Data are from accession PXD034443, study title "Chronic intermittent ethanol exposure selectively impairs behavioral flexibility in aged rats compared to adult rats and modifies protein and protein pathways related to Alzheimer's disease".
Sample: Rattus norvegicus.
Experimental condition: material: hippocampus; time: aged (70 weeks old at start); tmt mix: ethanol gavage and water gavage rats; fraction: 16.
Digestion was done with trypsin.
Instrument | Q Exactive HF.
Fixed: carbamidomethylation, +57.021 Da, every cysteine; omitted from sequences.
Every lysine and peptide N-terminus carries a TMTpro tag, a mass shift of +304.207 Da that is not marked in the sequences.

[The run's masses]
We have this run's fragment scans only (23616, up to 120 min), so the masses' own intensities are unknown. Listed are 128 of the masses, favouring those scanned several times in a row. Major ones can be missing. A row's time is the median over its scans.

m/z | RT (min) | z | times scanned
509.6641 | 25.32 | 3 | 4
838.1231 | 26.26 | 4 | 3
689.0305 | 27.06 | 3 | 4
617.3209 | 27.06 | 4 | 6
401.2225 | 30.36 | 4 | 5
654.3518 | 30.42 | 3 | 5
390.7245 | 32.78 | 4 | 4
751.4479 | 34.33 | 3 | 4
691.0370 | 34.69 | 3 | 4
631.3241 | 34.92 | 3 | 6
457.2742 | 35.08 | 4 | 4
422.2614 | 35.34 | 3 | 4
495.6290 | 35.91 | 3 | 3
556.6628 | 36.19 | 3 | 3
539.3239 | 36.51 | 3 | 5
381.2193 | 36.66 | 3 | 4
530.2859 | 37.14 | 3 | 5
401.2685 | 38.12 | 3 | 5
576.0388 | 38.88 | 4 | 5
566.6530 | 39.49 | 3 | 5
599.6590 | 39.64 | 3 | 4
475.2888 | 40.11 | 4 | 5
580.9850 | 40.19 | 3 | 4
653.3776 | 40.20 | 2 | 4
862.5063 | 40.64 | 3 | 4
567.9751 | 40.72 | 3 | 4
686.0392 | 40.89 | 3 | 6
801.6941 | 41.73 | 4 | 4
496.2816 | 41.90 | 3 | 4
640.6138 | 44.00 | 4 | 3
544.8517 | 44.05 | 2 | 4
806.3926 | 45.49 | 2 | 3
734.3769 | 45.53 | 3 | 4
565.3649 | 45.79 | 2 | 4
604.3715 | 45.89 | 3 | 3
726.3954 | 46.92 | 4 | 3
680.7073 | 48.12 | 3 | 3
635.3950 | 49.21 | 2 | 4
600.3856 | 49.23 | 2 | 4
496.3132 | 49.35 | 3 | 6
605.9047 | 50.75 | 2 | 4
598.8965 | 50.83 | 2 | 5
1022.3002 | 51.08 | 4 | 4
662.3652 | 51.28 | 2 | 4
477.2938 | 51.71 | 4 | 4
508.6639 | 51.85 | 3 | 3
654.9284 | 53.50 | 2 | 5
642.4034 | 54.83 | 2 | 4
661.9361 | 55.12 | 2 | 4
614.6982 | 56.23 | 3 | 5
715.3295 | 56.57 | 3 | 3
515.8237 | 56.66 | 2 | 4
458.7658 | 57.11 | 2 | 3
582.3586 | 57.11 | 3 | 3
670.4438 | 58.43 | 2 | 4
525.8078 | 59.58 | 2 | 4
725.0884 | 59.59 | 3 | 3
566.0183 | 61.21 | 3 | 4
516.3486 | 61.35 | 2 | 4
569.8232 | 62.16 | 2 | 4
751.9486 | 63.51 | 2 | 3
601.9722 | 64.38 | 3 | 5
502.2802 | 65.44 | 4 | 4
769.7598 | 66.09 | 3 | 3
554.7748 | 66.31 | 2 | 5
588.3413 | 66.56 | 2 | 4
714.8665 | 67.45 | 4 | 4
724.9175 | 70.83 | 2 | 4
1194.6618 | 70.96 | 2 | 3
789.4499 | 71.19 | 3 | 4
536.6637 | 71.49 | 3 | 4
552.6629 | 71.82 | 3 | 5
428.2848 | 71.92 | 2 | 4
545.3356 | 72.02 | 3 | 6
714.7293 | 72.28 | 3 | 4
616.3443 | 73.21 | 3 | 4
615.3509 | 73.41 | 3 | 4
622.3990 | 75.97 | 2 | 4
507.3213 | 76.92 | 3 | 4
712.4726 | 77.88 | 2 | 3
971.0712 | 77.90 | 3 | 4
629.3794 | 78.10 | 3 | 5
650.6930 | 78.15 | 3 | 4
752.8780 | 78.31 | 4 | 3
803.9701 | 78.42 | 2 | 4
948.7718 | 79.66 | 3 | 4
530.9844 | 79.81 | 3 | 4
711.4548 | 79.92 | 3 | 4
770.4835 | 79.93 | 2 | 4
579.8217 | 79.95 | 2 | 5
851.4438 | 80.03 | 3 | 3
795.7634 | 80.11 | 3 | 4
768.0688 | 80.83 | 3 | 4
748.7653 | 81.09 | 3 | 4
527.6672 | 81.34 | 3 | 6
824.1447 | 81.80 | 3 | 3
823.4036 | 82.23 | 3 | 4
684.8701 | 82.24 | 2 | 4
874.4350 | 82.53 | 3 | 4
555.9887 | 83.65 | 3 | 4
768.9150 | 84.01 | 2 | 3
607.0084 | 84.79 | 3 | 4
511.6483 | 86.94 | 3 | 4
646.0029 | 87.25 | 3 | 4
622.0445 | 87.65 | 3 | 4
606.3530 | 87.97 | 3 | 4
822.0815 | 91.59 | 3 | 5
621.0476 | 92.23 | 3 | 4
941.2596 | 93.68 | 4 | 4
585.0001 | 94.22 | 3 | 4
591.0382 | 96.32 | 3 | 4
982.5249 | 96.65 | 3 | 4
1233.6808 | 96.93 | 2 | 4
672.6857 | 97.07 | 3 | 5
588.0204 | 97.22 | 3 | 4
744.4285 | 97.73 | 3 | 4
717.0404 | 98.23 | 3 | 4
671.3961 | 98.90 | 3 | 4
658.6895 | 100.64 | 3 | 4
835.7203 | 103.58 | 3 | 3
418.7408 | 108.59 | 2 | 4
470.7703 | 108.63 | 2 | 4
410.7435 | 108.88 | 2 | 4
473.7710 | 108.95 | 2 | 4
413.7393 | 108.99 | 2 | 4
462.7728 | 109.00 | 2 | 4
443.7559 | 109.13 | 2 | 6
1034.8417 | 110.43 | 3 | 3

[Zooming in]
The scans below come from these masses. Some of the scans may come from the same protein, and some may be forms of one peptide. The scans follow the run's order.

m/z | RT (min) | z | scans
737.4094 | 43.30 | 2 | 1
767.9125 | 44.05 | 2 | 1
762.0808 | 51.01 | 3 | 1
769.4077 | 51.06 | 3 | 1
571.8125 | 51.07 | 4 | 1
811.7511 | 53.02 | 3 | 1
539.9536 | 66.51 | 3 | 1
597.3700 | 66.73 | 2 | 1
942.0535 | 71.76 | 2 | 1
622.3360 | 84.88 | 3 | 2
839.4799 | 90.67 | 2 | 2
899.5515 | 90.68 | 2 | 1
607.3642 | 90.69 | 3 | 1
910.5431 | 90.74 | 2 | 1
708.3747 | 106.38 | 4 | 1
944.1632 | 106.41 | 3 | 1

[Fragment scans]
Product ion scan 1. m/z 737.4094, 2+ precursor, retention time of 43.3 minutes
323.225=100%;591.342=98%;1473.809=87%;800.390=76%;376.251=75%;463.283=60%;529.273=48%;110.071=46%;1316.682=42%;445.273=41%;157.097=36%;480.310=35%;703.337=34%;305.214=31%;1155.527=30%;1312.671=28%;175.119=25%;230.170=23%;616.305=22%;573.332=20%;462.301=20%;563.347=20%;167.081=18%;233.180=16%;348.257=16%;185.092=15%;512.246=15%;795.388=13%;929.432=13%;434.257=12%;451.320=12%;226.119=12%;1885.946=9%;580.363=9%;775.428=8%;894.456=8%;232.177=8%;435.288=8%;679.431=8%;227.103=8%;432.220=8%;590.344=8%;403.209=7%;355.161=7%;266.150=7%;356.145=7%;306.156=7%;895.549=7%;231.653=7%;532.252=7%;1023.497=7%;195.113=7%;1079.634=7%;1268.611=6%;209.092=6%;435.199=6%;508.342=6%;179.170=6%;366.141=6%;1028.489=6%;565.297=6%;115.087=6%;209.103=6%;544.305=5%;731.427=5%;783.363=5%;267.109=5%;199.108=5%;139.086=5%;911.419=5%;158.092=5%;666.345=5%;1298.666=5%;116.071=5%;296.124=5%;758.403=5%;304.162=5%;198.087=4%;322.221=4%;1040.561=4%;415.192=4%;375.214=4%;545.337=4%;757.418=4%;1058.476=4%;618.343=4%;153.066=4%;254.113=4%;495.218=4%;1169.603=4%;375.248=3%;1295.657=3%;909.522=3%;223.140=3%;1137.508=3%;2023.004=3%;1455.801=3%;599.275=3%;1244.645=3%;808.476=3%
Possible sequences:
  EMTEVEK [probable, 90%]
Assigned peaks: 451.320 y1, 580.363 y2, 679.431 y3, 808.476 y4, 909.522 y5, 1040.561 y6, 434.257 b1, 565.297 b2, 666.345 b3, 795.388 b4, 894.456 b5, 1023.497 b6, 1473.809 p, 305.214 cleaved tag

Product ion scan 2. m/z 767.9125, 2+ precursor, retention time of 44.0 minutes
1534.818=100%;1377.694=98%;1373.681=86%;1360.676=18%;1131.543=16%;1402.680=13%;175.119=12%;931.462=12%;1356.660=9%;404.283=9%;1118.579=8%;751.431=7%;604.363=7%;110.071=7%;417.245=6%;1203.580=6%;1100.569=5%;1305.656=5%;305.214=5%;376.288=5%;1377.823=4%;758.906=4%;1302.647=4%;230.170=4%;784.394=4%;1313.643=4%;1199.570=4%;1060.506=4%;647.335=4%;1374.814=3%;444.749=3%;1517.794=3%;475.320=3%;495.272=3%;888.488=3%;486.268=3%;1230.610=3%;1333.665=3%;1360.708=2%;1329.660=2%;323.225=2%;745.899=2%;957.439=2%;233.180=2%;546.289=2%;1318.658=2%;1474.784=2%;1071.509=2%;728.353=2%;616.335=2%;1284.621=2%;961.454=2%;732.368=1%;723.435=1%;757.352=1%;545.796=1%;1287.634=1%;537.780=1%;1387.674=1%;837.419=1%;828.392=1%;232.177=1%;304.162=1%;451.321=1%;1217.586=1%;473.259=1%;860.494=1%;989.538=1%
Possible sequences:
  VAEFHTELER [secure, 99%]
Assigned peaks: 175.119 y1, 304.162 y2, 417.245 y3, 546.289 y4, 647.335 y5, 784.394 y6, 931.462 y7, 1060.506 y8, 1131.543 y9, 404.283 b1, 475.320 b2, 604.363 b3, 751.431 b4, 888.488 b5, 444.749 b5²⁺, 989.538 b6, 495.272 b6²⁺, 1118.579 b7, 616.335 b8²⁺, 1360.708 b9, 486.268 b6-H2O²⁺, 1100.569 b7-H2O, 376.288 a1, 723.435 a4, 860.494 a5, 758.906 p-H2O²⁺, 1534.818 p, 110.071 immonium H, 305.214 cleaved tag

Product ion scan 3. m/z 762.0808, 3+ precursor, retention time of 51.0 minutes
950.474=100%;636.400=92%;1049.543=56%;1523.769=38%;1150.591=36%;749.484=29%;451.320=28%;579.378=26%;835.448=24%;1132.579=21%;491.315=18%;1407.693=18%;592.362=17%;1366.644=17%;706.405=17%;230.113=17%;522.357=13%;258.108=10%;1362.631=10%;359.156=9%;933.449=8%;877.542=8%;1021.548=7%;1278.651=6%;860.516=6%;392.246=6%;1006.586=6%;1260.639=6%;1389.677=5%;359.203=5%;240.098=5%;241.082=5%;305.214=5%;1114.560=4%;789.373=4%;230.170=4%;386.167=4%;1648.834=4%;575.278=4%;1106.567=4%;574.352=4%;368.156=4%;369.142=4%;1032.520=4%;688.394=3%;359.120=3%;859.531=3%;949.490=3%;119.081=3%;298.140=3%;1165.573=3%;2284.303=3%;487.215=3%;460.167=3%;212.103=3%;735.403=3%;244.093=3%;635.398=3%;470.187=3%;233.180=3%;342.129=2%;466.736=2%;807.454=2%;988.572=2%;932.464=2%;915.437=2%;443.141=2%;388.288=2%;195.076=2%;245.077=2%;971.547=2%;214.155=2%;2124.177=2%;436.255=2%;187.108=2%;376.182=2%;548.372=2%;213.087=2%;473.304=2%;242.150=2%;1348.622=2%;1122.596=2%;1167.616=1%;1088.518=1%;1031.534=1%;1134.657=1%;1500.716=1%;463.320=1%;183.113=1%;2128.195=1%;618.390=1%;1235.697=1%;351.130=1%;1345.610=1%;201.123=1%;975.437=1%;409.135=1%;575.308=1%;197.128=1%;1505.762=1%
Possible sequences:
  SVTNEDVTQEQLGGAK [secure, 99%]
Assigned peaks: 451.320 y1, 522.357 y2, 579.378 y3, 636.400 y4, 749.484 y5, 877.542 y6, 1006.586 y7, 1235.697 y9, 392.246 b1, 491.315 b2, 592.362 b3, 706.405 b4, 835.448 b5, 950.474 b6, 1049.543 b7, 1150.591 b8, 1278.651 b9, 1407.693 b10, 1648.834 b12, 618.390 y4-H2O, 860.516 y6-NH3, 988.572 y7-H2O, 473.304 b2-H2O, 574.352 b3-H2O, 688.394 b4-H2O, 932.464 b6-H2O, 933.449 b6-NH3, 1031.534 b7-H2O, 1032.520 b7-NH3, 1132.579 b8-H2O, 1260.639 b9-H2O, 1389.677 b10-H2O, 463.320 a2, 807.454 a5, 1021.548 a7, 1122.596 a8, 183.113 internal VT-H2O, 201.123 internal VT, 212.103 internal TQ-H2O, 214.155 internal QL-CO, 230.113 internal TQ, 240.098 internal QE-H2O, 242.150 internal QL, 244.093 internal NE, 245.077 internal ED, 258.108 internal QE, 359.120 internal NED, 359.156 internal TQE, 368.156 internal QEQ-H2O, 386.167 internal QEQ, 460.167 internal TNED, 487.215 internal TQEQ, 305.214 cleaved tag

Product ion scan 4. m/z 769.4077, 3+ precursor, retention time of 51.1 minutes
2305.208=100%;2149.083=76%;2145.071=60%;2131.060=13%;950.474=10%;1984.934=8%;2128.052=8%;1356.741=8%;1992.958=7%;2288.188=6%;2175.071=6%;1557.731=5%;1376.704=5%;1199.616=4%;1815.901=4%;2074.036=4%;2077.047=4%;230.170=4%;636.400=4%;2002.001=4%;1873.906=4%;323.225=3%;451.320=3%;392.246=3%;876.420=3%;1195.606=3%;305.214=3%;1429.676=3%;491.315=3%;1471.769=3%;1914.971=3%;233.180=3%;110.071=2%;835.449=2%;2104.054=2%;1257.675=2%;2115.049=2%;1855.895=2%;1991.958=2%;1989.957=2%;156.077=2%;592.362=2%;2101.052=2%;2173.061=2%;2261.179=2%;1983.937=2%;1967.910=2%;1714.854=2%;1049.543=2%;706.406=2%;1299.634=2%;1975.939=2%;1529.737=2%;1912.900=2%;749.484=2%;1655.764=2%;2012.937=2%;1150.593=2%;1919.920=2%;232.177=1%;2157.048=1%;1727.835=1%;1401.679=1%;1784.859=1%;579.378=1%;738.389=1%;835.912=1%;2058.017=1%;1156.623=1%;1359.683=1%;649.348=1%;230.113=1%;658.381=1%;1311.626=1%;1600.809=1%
Relative to scan 3, the neutral mass is about 21.98 Da heavier. The peaks in common include scan 3's b5, b6, b7, b8, y1, y3, y4 and y5. Moved by the same mass: that scan's b10 to 1429.676, y9 to 1257.675.
Possible sequences:
  SVTNEDVTQEQLGGAK with a sodium ion in place of a proton (+21.982 Da) (unlocalised) [probable, 90%]
Assigned peaks: 451.320 y1, 579.378 y3, 636.400 y4, 749.484 y5, 1156.623 y8, 1257.675 y9, 1356.741 y10, 1471.769 y11, 1600.809 y12, 1714.854 y13, 1815.901 y14, 1914.971 y15, 392.246 b1, 491.315 b2, 592.362 b3, 706.406 b4, 835.449 b5, 950.474 b6, 1049.543 b7, 1150.593 b8, 1429.676 b10, 1557.731 b11, 1727.835 b13, 1784.859 b14, 1855.895 b15, 1401.679 a10, 1529.737 a11, 305.214 cleaved tag

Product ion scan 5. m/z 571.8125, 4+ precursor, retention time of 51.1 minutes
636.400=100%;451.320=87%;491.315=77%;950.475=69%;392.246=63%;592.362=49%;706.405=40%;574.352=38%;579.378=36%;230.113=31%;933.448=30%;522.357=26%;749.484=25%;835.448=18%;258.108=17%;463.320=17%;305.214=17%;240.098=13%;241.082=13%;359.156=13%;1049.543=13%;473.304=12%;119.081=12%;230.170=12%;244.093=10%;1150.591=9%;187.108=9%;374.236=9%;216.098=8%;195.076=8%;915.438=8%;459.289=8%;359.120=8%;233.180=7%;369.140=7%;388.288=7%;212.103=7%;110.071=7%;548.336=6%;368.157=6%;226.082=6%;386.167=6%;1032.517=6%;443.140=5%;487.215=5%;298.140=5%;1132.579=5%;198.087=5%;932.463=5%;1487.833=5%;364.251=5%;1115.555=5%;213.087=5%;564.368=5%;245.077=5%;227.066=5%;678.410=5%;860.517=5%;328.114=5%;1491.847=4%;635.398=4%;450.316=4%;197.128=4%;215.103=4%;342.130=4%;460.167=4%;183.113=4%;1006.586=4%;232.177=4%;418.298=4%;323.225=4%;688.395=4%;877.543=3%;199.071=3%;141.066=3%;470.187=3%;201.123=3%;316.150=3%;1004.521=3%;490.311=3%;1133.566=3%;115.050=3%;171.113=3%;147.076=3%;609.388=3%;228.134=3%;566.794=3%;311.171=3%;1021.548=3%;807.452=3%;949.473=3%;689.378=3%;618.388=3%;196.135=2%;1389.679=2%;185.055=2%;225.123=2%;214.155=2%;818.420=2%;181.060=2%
The same neutral mass as scan 3, in a different charge state and at about the same time. Recurring here: scan 3's b8, y1, y2, y3, y4, y5, y6 and y7.
Possible sequences:
  SVTNEDVTQEQLGGAK [secure, 99%]
Assigned peaks: 451.320 y1, 522.357 y2, 579.378 y3, 636.400 y4, 749.484 y5, 877.543 y6, 1006.586 y7, 392.246 b1, 491.315 b2, 592.362 b3, 706.405 b4, 835.448 b5, 950.475 b6, 1049.543 b7, 1150.591 b8, 618.388 y4-H2O, 860.517 y6-NH3, 473.304 b2-H2O, 574.352 b3-H2O, 688.395 b4-H2O, 689.378 b4-NH3, 818.420 b5-NH3, 932.463 b6-H2O, 933.448 b6-NH3, 1032.517 b7-NH3, 1132.579 b8-H2O, 1133.566 b8-NH3, 1389.679 b10-H2O, 364.251 a1, 463.320 a2, 564.368 a3, 678.410 a4, 807.452 a5, 1021.548 a7, 115.050 internal GG, 171.113 internal LG, 183.113 internal VT-H2O, 187.108 internal DV-CO, 198.087 internal TN-H2O, 201.123 internal VT, 212.103 internal TQ-H2O, 215.103 internal DV, 216.098 internal TN, 226.082 internal NE-H2O, 227.066 internal ED-H2O, 228.134 internal LGG, 230.113 internal TQ, 240.098 internal QE-H2O, 244.093 internal NE, 245.077 internal ED, 258.108 internal QE, 298.140 internal DVT-H2O, 316.150 internal DVT, 359.120 internal NED, 359.156 internal TQE, 368.157 internal QEQ-H2O, 386.167 internal QEQ, 460.167 internal TNED, 487.215 internal TQEQ, 305.214 cleaved tag

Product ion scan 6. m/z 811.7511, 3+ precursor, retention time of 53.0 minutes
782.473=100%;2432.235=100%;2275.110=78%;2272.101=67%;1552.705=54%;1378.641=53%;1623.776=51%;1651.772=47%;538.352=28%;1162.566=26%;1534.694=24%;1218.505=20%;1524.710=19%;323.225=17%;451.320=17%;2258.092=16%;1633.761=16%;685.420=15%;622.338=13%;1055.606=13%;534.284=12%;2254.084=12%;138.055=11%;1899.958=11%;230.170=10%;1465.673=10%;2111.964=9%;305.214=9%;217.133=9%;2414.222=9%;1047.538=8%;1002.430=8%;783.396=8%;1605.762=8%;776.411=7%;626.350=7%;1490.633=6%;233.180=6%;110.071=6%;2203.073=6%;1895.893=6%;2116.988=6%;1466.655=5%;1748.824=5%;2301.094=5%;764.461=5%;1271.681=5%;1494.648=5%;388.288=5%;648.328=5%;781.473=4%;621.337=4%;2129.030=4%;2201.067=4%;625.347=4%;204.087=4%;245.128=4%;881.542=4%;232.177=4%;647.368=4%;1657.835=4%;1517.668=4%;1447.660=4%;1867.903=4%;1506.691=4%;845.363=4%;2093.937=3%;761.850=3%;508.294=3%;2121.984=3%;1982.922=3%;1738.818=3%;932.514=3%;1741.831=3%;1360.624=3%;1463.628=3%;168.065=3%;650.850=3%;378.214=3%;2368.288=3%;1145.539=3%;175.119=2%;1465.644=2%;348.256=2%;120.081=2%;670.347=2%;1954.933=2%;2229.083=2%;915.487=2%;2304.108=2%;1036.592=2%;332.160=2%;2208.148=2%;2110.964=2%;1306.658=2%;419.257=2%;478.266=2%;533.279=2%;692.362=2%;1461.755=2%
Possible sequences:
  NDLERDDTDSSVPFSK [secure, 99%]
Assigned peaks: 451.320 y1, 538.352 y2, 685.420 y3, 782.473 y4, 881.542 y5, 1055.606 y7, 1271.681 y9, 1657.835 y12, 1899.958 y14, 419.257 b1, 534.284 b2, 647.368 b3, 776.411 b4, 932.514 b5, 1047.538 b6, 1162.566 b7, 1378.641 b9, 1465.673 b10, 1552.705 b11, 1651.772 b12, 1748.824 b13, 1895.893 b14, 1982.922 b15, 764.461 y4-H2O, 915.487 b5-NH3, 1145.539 b7-NH3, 1360.624 b9-H2O, 1447.660 b10-H2O, 1534.694 b11-H2O, 1633.761 b12-H2O, 1524.710 a11, 1623.776 a12, 1867.903 a14, 1954.933 a15, 217.133 internal PF-CO, 245.128 internal PF, 332.160 internal PFS, 120.081 immonium F, 305.214 cleaved tag

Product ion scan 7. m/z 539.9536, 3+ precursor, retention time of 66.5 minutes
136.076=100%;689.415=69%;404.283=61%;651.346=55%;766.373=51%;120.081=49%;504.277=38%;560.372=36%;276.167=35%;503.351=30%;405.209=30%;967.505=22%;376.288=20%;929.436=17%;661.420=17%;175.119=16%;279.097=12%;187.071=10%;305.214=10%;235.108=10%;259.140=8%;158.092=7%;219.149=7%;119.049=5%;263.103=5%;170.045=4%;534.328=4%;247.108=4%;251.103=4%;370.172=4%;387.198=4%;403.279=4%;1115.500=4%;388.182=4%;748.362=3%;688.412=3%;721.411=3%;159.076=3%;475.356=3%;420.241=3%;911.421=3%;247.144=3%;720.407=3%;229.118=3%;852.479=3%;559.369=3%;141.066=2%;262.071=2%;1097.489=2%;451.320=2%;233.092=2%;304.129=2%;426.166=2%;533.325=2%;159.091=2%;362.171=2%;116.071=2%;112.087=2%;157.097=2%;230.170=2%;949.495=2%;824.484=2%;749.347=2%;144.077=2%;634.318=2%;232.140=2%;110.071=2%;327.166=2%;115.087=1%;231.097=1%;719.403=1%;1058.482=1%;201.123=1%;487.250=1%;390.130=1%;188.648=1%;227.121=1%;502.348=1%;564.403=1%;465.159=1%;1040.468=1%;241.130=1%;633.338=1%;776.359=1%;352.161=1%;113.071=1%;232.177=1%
Possible sequences:
  VVGEYDFVETR [secure, 99%]
Assigned peaks: 175.119 y1, 276.167 y2, 405.209 y3, 504.277 y4, 651.346 y5, 766.373 y6, 929.436 y7, 1058.482 y8, 1115.500 y9, 404.283 b1, 503.351 b2, 560.372 b3, 689.415 b4, 852.479 b5, 967.505 b6, 158.092 y1-NH3, 259.140 y2-NH3, 387.198 y3-H2O, 388.182 y3-NH3, 487.250 y4-NH3, 633.338 y5-H2O, 634.318 y5-NH3, 748.362 y6-H2O, 749.347 y6-NH3, 911.421 y7-H2O, 1040.468 y8-H2O, 1097.489 y9-H2O, 949.495 b6-H2O, 376.288 a1, 475.356 a2, 661.420 a4, 824.484 a5, 157.097 internal VG, 159.076 internal GE-CO, 187.071 internal GE, 201.123 internal VE-CO, 219.149 internal FV-CO, 229.118 internal VE, 231.097 internal ET, 235.108 internal DF-CO, 247.144 internal FV, 251.103 internal YD-CO, 263.103 internal DF, 279.097 internal YD, 362.171 internal DFV, 426.166 internal YDF, 465.159 internal GEYD, 112.087 immonium R-NH3, 120.081 immonium F, 136.076 immonium Y, 305.214 cleaved tag

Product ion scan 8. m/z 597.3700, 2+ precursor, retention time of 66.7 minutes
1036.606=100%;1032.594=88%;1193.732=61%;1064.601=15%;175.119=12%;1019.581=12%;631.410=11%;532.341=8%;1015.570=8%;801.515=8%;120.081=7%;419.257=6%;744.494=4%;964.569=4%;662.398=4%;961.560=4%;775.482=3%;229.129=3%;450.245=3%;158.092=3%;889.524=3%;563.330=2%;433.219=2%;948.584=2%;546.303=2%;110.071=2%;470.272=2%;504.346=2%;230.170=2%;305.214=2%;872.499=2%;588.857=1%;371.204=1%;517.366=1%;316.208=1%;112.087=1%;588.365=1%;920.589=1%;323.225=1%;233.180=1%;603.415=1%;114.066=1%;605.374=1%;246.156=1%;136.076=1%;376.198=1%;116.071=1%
Possible sequences:
  NIVIGFAR [secure, 99%]
Assigned peaks: 175.119 y1, 246.156 y2, 450.245 y4, 563.330 y5, 662.398 y6, 775.482 y7, 419.257 b1, 532.341 b2, 631.410 b3, 744.494 b4, 801.515 b5, 948.584 b6, 158.092 y1-NH3, 229.129 y2-NH3, 376.198 y3-NH3, 433.219 y4-NH3, 546.303 y5-NH3, 504.346 a2, 603.415 a3, 920.589 a6, 588.365 p-H2O²⁺, 588.857 p-NH3²⁺, 1193.732 p, 112.087 immonium R-NH3, 120.081 immonium F, 305.214 cleaved tag

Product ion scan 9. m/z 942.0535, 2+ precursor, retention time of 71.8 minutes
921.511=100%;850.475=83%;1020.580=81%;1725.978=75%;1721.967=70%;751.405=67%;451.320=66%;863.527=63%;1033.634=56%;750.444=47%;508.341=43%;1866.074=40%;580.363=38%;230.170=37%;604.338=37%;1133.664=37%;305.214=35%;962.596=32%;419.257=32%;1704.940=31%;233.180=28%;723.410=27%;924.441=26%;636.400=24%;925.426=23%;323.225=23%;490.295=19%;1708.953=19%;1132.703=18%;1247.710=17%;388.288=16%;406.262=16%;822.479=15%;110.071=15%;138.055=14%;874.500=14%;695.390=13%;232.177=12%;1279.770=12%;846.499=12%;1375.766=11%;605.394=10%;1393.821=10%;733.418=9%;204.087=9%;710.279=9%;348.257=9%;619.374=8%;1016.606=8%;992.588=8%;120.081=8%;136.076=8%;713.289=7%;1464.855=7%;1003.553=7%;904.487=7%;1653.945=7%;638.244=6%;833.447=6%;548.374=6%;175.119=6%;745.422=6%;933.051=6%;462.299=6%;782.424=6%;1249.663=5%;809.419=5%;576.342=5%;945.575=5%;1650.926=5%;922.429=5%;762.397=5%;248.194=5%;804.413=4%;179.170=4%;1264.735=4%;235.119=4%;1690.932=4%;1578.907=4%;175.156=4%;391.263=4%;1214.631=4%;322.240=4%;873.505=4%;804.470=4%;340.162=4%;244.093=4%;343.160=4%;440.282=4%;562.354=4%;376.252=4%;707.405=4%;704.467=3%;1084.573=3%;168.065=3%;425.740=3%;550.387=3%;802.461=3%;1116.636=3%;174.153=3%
Possible sequences:
  NANFVAVLNQGK [secure, 99%]
Assigned peaks: 451.320 y1, 508.341 y2, 636.400 y3, 750.444 y4, 863.527 y5, 962.596 y6, 1033.634 y7, 1132.703 y8, 1279.770 y9, 1393.821 y10, 1464.855 y11, 419.257 b1, 490.295 b2, 604.338 b3, 751.405 b4, 850.475 b5, 921.511 b6, 1020.580 b7, 1133.664 b8, 1247.710 b9, 1375.766 b10, 619.374 y3-NH3, 733.418 y4-NH3, 846.499 y5-NH3, 945.575 y6-NH3, 1016.606 y7-NH3, 833.447 b5-NH3, 904.487 b6-NH3, 1003.553 b7-NH3, 1116.636 b8-NH3, 391.263 a1, 462.299 a2, 576.342 a3, 723.410 a4, 822.479 a5, 992.588 a7, 933.051 p-H2O²⁺, 120.081 immonium F, 305.214 cleaved tag

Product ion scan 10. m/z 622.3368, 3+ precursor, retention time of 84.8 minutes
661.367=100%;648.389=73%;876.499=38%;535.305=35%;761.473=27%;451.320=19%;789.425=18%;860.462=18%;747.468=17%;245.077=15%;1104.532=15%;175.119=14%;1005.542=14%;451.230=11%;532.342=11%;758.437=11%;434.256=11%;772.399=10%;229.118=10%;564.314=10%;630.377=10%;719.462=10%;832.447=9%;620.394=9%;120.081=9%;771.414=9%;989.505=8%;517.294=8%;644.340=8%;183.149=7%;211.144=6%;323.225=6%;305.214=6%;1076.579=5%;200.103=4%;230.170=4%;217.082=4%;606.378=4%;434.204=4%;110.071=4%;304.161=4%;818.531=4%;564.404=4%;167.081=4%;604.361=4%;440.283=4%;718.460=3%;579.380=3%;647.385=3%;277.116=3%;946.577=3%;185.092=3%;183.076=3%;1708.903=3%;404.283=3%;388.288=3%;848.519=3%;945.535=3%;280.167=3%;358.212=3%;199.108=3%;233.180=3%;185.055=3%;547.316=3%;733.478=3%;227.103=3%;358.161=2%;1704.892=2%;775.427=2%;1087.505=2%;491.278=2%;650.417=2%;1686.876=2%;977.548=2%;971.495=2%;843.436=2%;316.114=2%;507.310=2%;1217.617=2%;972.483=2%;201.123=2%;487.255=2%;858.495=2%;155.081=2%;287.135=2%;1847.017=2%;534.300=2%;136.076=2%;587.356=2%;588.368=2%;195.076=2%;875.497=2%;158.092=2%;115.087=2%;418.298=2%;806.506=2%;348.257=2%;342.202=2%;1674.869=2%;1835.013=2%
Possible sequences:
  ETLLDEAQPLFER [secure, 99%]
Assigned peaks: 175.119 y1, 304.161 y2, 451.230 y3, 564.314 y4, 661.367 y5, 789.425 y6, 860.462 y7, 989.505 y8, 1104.532 y9, 1217.617 y10, 434.256 b1, 535.305 b2, 648.389 b3, 761.473 b4, 876.499 b5, 1005.542 b6, 1076.579 b7, 158.092 y1-NH3, 287.135 y2-NH3, 434.204 y3-NH3, 644.340 y5-NH3, 771.414 y6-H2O, 772.399 y6-NH3, 843.436 y7-NH3, 971.495 y8-H2O, 972.483 y8-NH3, 1087.505 y9-NH3, 517.294 b2-H2O, 630.377 b3-H2O, 858.495 b5-H2O, 507.310 a2, 620.394 a3, 733.478 a4, 977.548 a6, 183.149 internal PL-CO, 200.103 internal AQ, 201.123 internal LD-CO, 211.144 internal PL, 217.082 internal DE-CO, 229.118 internal LD, 245.077 internal DE, 277.116 internal FE, 316.114 internal DEA, 342.202 internal LLD, 358.161 internal LDE, 358.212 internal PLF, 487.255 internal PLFE, 120.081 immonium F, 305.214 cleaved tag

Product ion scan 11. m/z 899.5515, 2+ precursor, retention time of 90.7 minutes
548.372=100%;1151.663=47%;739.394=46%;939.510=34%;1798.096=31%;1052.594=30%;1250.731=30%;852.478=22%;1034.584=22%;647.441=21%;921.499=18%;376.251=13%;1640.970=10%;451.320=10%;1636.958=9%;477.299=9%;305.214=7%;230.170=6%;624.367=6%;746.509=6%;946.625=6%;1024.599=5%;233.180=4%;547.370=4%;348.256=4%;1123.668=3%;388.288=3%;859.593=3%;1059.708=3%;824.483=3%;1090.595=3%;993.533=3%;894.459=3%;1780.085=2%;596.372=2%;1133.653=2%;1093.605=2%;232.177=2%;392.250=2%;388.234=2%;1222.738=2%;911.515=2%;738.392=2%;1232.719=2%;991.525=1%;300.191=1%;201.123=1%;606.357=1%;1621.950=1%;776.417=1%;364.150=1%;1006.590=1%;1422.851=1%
Possible sequences:
  ATFDISLVVPK [secure, 99%]
Assigned peaks: 451.320 y1, 548.372 y2, 647.441 y3, 746.509 y4, 859.593 y5, 946.625 y6, 1059.708 y7, 1422.851 y10, 376.251 b1, 477.299 b2, 624.367 b3, 739.394 b4, 852.478 b5, 939.510 b6, 1052.594 b7, 1151.663 b8, 1250.731 b9, 606.357 b3-H2O, 921.499 b6-H2O, 1034.584 b7-H2O, 1133.653 b8-H2O, 1232.719 b9-H2O, 348.256 a1, 596.372 a3, 824.483 a5, 911.515 a6, 1024.599 a7, 1123.668 a8, 1222.738 a9, 1798.096 p, 201.123 internal IS, 300.191 internal SLV, 364.150 internal TFD, 305.214 cleaved tag

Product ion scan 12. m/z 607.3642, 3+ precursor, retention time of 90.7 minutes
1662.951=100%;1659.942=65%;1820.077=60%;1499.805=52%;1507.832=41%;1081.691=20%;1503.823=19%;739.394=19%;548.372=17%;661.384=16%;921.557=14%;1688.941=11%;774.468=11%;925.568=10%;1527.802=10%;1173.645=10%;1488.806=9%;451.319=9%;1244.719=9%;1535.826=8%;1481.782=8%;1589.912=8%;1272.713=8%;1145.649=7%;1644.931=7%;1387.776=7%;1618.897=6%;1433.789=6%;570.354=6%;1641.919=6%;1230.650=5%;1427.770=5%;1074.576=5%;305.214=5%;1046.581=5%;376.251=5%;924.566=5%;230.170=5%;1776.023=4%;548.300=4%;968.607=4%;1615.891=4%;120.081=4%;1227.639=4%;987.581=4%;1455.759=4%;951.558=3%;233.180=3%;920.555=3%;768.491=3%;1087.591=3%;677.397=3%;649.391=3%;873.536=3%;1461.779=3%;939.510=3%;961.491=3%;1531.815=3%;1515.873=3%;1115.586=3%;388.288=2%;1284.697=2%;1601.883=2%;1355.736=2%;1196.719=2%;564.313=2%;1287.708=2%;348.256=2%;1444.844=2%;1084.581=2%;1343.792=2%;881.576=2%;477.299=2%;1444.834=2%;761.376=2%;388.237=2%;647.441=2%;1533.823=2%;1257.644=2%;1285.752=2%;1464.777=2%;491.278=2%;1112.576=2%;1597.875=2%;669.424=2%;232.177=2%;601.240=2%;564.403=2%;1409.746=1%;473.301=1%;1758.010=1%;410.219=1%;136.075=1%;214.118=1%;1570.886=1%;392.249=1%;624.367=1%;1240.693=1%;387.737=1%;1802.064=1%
Possible sequences: none found

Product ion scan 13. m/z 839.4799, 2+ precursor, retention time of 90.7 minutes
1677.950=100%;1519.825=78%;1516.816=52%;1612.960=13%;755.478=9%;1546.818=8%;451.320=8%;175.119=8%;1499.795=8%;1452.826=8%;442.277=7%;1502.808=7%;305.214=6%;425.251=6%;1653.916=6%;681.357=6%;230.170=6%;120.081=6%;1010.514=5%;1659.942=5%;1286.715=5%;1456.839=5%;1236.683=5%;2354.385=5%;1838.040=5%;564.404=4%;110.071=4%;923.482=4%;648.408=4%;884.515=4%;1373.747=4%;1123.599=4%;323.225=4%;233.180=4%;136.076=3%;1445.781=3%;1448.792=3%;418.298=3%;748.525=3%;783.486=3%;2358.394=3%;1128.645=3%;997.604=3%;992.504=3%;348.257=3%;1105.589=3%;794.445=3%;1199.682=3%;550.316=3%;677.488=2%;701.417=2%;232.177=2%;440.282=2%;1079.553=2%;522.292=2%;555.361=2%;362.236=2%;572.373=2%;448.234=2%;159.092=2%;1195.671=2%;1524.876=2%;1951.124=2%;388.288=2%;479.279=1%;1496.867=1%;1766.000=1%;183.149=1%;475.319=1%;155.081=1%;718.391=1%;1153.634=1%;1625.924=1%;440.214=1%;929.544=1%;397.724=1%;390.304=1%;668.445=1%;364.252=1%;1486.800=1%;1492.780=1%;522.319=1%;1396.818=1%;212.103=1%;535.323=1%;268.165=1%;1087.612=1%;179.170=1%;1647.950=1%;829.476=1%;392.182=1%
Possible sequences:
  SSAMLESLLPGIR [secure, 99%]
Assigned peaks: 175.119 y1, 442.277 y4, 555.361 y5, 668.445 y6, 755.478 y7, 884.515 y8, 997.604 y9, 1128.645 y10, 1199.682 y11, 1286.715 y12, 479.279 b2, 550.316 b3, 681.357 b4, 794.445 b5, 923.482 b6, 1010.514 b7, 1123.599 b8, 1236.683 b9, 425.251 y4-NH3, 992.504 b7-H2O, 1105.589 b8-H2O, 364.252 a1, 522.319 a3, 1677.950 p, 305.214 cleaved tag

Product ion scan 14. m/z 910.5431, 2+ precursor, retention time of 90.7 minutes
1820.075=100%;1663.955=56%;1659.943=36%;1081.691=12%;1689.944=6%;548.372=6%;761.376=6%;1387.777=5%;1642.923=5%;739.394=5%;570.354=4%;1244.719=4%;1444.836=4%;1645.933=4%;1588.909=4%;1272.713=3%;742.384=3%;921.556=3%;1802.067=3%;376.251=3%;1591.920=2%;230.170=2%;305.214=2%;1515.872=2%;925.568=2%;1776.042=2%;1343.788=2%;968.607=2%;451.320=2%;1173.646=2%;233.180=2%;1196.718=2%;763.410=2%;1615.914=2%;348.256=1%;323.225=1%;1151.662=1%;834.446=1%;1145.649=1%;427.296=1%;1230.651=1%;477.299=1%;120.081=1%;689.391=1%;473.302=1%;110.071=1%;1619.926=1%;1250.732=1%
Possible sequences: no reliable match

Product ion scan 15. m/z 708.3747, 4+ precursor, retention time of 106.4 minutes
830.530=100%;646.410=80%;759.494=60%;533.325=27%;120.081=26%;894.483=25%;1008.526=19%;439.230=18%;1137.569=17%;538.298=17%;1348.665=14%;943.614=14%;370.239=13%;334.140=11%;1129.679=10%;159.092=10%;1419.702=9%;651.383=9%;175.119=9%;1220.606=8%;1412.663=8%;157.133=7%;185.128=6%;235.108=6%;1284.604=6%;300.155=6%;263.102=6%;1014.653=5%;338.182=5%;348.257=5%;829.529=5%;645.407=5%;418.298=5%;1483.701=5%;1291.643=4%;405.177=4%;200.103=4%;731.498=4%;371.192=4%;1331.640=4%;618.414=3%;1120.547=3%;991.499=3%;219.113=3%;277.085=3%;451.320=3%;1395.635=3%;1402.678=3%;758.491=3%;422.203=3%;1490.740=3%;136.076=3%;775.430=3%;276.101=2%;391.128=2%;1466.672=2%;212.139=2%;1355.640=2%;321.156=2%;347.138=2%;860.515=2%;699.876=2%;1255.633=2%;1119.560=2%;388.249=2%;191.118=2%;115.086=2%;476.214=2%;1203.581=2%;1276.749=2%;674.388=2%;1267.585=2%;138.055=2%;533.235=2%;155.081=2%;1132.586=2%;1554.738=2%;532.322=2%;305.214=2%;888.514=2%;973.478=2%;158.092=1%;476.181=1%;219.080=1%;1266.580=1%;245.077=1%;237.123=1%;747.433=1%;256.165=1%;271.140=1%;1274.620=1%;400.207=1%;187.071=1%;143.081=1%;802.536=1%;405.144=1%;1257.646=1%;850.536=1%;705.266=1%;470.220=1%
Possible sequences:
  IDLIAIADFAAGAM[Oxidation]ENWGLVTYR [secure, 99%]
Assigned peaks: 175.119 y1, 338.182 y2, 439.230 y3, 538.298 y4, 651.383 y5, 894.483 y7, 1008.526 y8, 1137.569 y9, 1284.604 y10, 1355.640 y11, 1412.663 y12, 1483.701 y13, 1554.738 y14, 418.298 b1, 533.325 b2, 646.410 b3, 759.494 b4, 830.530 b5, 943.614 b6, 1014.653 b7, 1129.679 b8, 1276.749 b9, 158.092 y1-NH3, 321.156 y2-NH3, 422.203 y3-NH3, 991.499 y8-NH3, 1119.560 y9-H2O, 1120.547 y9-NH3, 1220.606 y10-CH4SO, 1267.585 y10-NH3, 1291.643 y11-CH4SO, 1348.665 y12-CH4SO, 1395.635 y12-NH3, 1419.702 y13-CH4SO, 1466.672 y13-NH3, 1490.740 y14-CH4SO, 618.414 a3, 731.498 a4, 802.536 a5, 115.086 internal AA-CO, 143.081 internal AA, 157.133 internal IA-CO, 185.128 internal IA, 187.071 internal AD, 191.118 internal FA-CO, 200.103 internal AAG, 219.080 internal AM[Oxidation], 219.113 internal FA, 235.108 internal DF-CO, 256.165 internal AIA, 263.102 internal DF, 271.140 internal AAGA, 276.101 internal GAM[Oxidation], 277.085 internal M[Oxidation]E, 300.155 internal IAD, 334.140 internal ADF, 347.138 internal AGAM[Oxidation], 371.192 internal AIAD, 391.128 internal M[Oxidation]EN, 405.144 internal GAM[Oxidation]E, 405.177 internal ADFA, 120.081 immonium F, 136.076 immonium Y, 159.092 immonium W, 305.214 cleaved tag

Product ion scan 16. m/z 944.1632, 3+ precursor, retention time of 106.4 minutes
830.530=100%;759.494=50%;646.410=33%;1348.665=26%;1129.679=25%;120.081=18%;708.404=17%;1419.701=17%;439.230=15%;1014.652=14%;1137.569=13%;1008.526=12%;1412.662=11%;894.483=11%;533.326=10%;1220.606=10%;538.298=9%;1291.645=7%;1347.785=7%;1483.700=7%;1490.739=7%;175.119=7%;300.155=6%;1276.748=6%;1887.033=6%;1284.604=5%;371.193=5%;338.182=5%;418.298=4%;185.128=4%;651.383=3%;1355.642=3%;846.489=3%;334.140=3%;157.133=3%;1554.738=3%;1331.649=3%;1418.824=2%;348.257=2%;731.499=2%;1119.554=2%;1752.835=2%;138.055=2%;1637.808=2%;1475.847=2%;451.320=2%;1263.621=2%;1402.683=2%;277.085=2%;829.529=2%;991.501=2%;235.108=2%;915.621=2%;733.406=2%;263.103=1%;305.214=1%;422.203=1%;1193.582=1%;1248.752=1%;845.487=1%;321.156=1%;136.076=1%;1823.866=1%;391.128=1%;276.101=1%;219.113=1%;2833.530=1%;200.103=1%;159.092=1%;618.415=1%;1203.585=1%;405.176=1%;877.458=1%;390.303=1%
The same neutral mass as scan 15, in a different charge state and at about the same time. The peaks in common include scan 15's y7, y8, y9, y10, y11, y12, y13 and y14.
Possible sequences:
  IDLIAIADFAAGAM[Oxidation]ENWGLVTYR [secure, 99%]
Assigned peaks: 175.119 y1, 338.182 y2, 439.230 y3, 538.298 y4, 651.383 y5, 708.404 y6, 894.483 y7, 1008.526 y8, 1137.569 y9, 1284.604 y10, 1355.642 y11, 1412.662 y12, 1483.700 y13, 1554.738 y14, 418.298 b1, 533.326 b2, 646.410 b3, 759.494 b4, 830.530 b5, 1014.652 b7, 1129.679 b8, 1276.748 b9, 1347.785 b10, 1418.824 b11, 1475.847 b12, 321.156 y2-NH3, 422.203 y3-NH3, 877.458 y7-NH3, 991.501 y8-NH3, 1119.554 y9-H2O, 1220.606 y10-CH4SO, 1291.645 y11-CH4SO, 1348.665 y12-CH4SO, 1419.701 y13-CH4SO, 1490.739 y14-CH4SO, 1637.808 y15-CH4SO, 1752.835 y16-CH4SO, 1823.866 y17-CH4SO, 390.303 a1, 618.415 a3, 731.499 a4, 1248.752 a9, 157.133 internal IA-CO, 185.128 internal IA, 200.103 internal AAG, 219.113 internal FA, 235.108 internal DF-CO, 263.103 internal DF, 276.101 internal GAM[Oxidation], 277.085 internal M[Oxidation]E, 300.155 internal IAD, 334.140 internal ADF, 371.193 internal AIAD, 391.128 internal M[Oxidation]EN, 405.176 internal ADFA, 120.081 immonium F, 136.076 immonium Y, 159.092 immonium W, 305.214 cleaved tag

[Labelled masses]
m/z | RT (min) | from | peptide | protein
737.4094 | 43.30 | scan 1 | EMTEVEK | Abcb10
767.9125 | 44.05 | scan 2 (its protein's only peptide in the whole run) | VAEFHTELER | Psmd8 (rests on one peptide)
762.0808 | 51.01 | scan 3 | SVTNEDVTQEQLGGAK | Pccb
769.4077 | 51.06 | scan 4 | SVTNEDVTQEQLGGAK plus a sodium ion in place of a proton (+21.982 Da), site not determined | Pccb
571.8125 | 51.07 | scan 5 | SVTNEDVTQEQLGGAK | Pccb
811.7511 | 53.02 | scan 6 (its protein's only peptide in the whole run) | NDLERDDTDSSVPFSK | Spred1 (rests on one peptide)
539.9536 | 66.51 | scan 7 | VVGEYDFVETR | Npepps
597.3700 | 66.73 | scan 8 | NIVIGFAR | Pccb
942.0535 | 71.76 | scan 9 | NANFVAVLNQGK | Abcb10
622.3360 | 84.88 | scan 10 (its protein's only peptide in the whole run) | ETLLDEAQPLFER | Dohh (rests on one peptide)
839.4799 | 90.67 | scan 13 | SSAMLESLLPGIR | Npepps
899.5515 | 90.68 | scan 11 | ATFDISLVVPK | Npepps
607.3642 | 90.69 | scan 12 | not assigned | -
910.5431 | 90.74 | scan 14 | not assigned | -
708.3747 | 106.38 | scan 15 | IDLIAIADFAAGAM[Oxidation]ENWGLVTYR | Npepps
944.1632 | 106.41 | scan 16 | IDLIAIADFAAGAM[Oxidation]ENWGLVTYR | Npepps

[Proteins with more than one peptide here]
- Scans 1 and 9: 2 peptides of ATP-binding cassette sub-family B member 10, mitochondrial (Abcb10, Q5FVL8). These scans cover residues 335-341 and 662-673 of its 715 residues.
- Scans 3, 4, 5 and 8: 2 peptides of Propionyl-CoA carboxylase beta chain, mitochondrial (Pccb, A6I2G1). These scans cover residues 235-250 and 341-348 of its 541 residues.
- Scans 7, 11, 13, 15 and 16: 4 peptides of Aminopeptidase (Npepps, F1M9V7). These scans cover residues 199-209, 250-260, 306-328 and 595-607 of its 920 residues.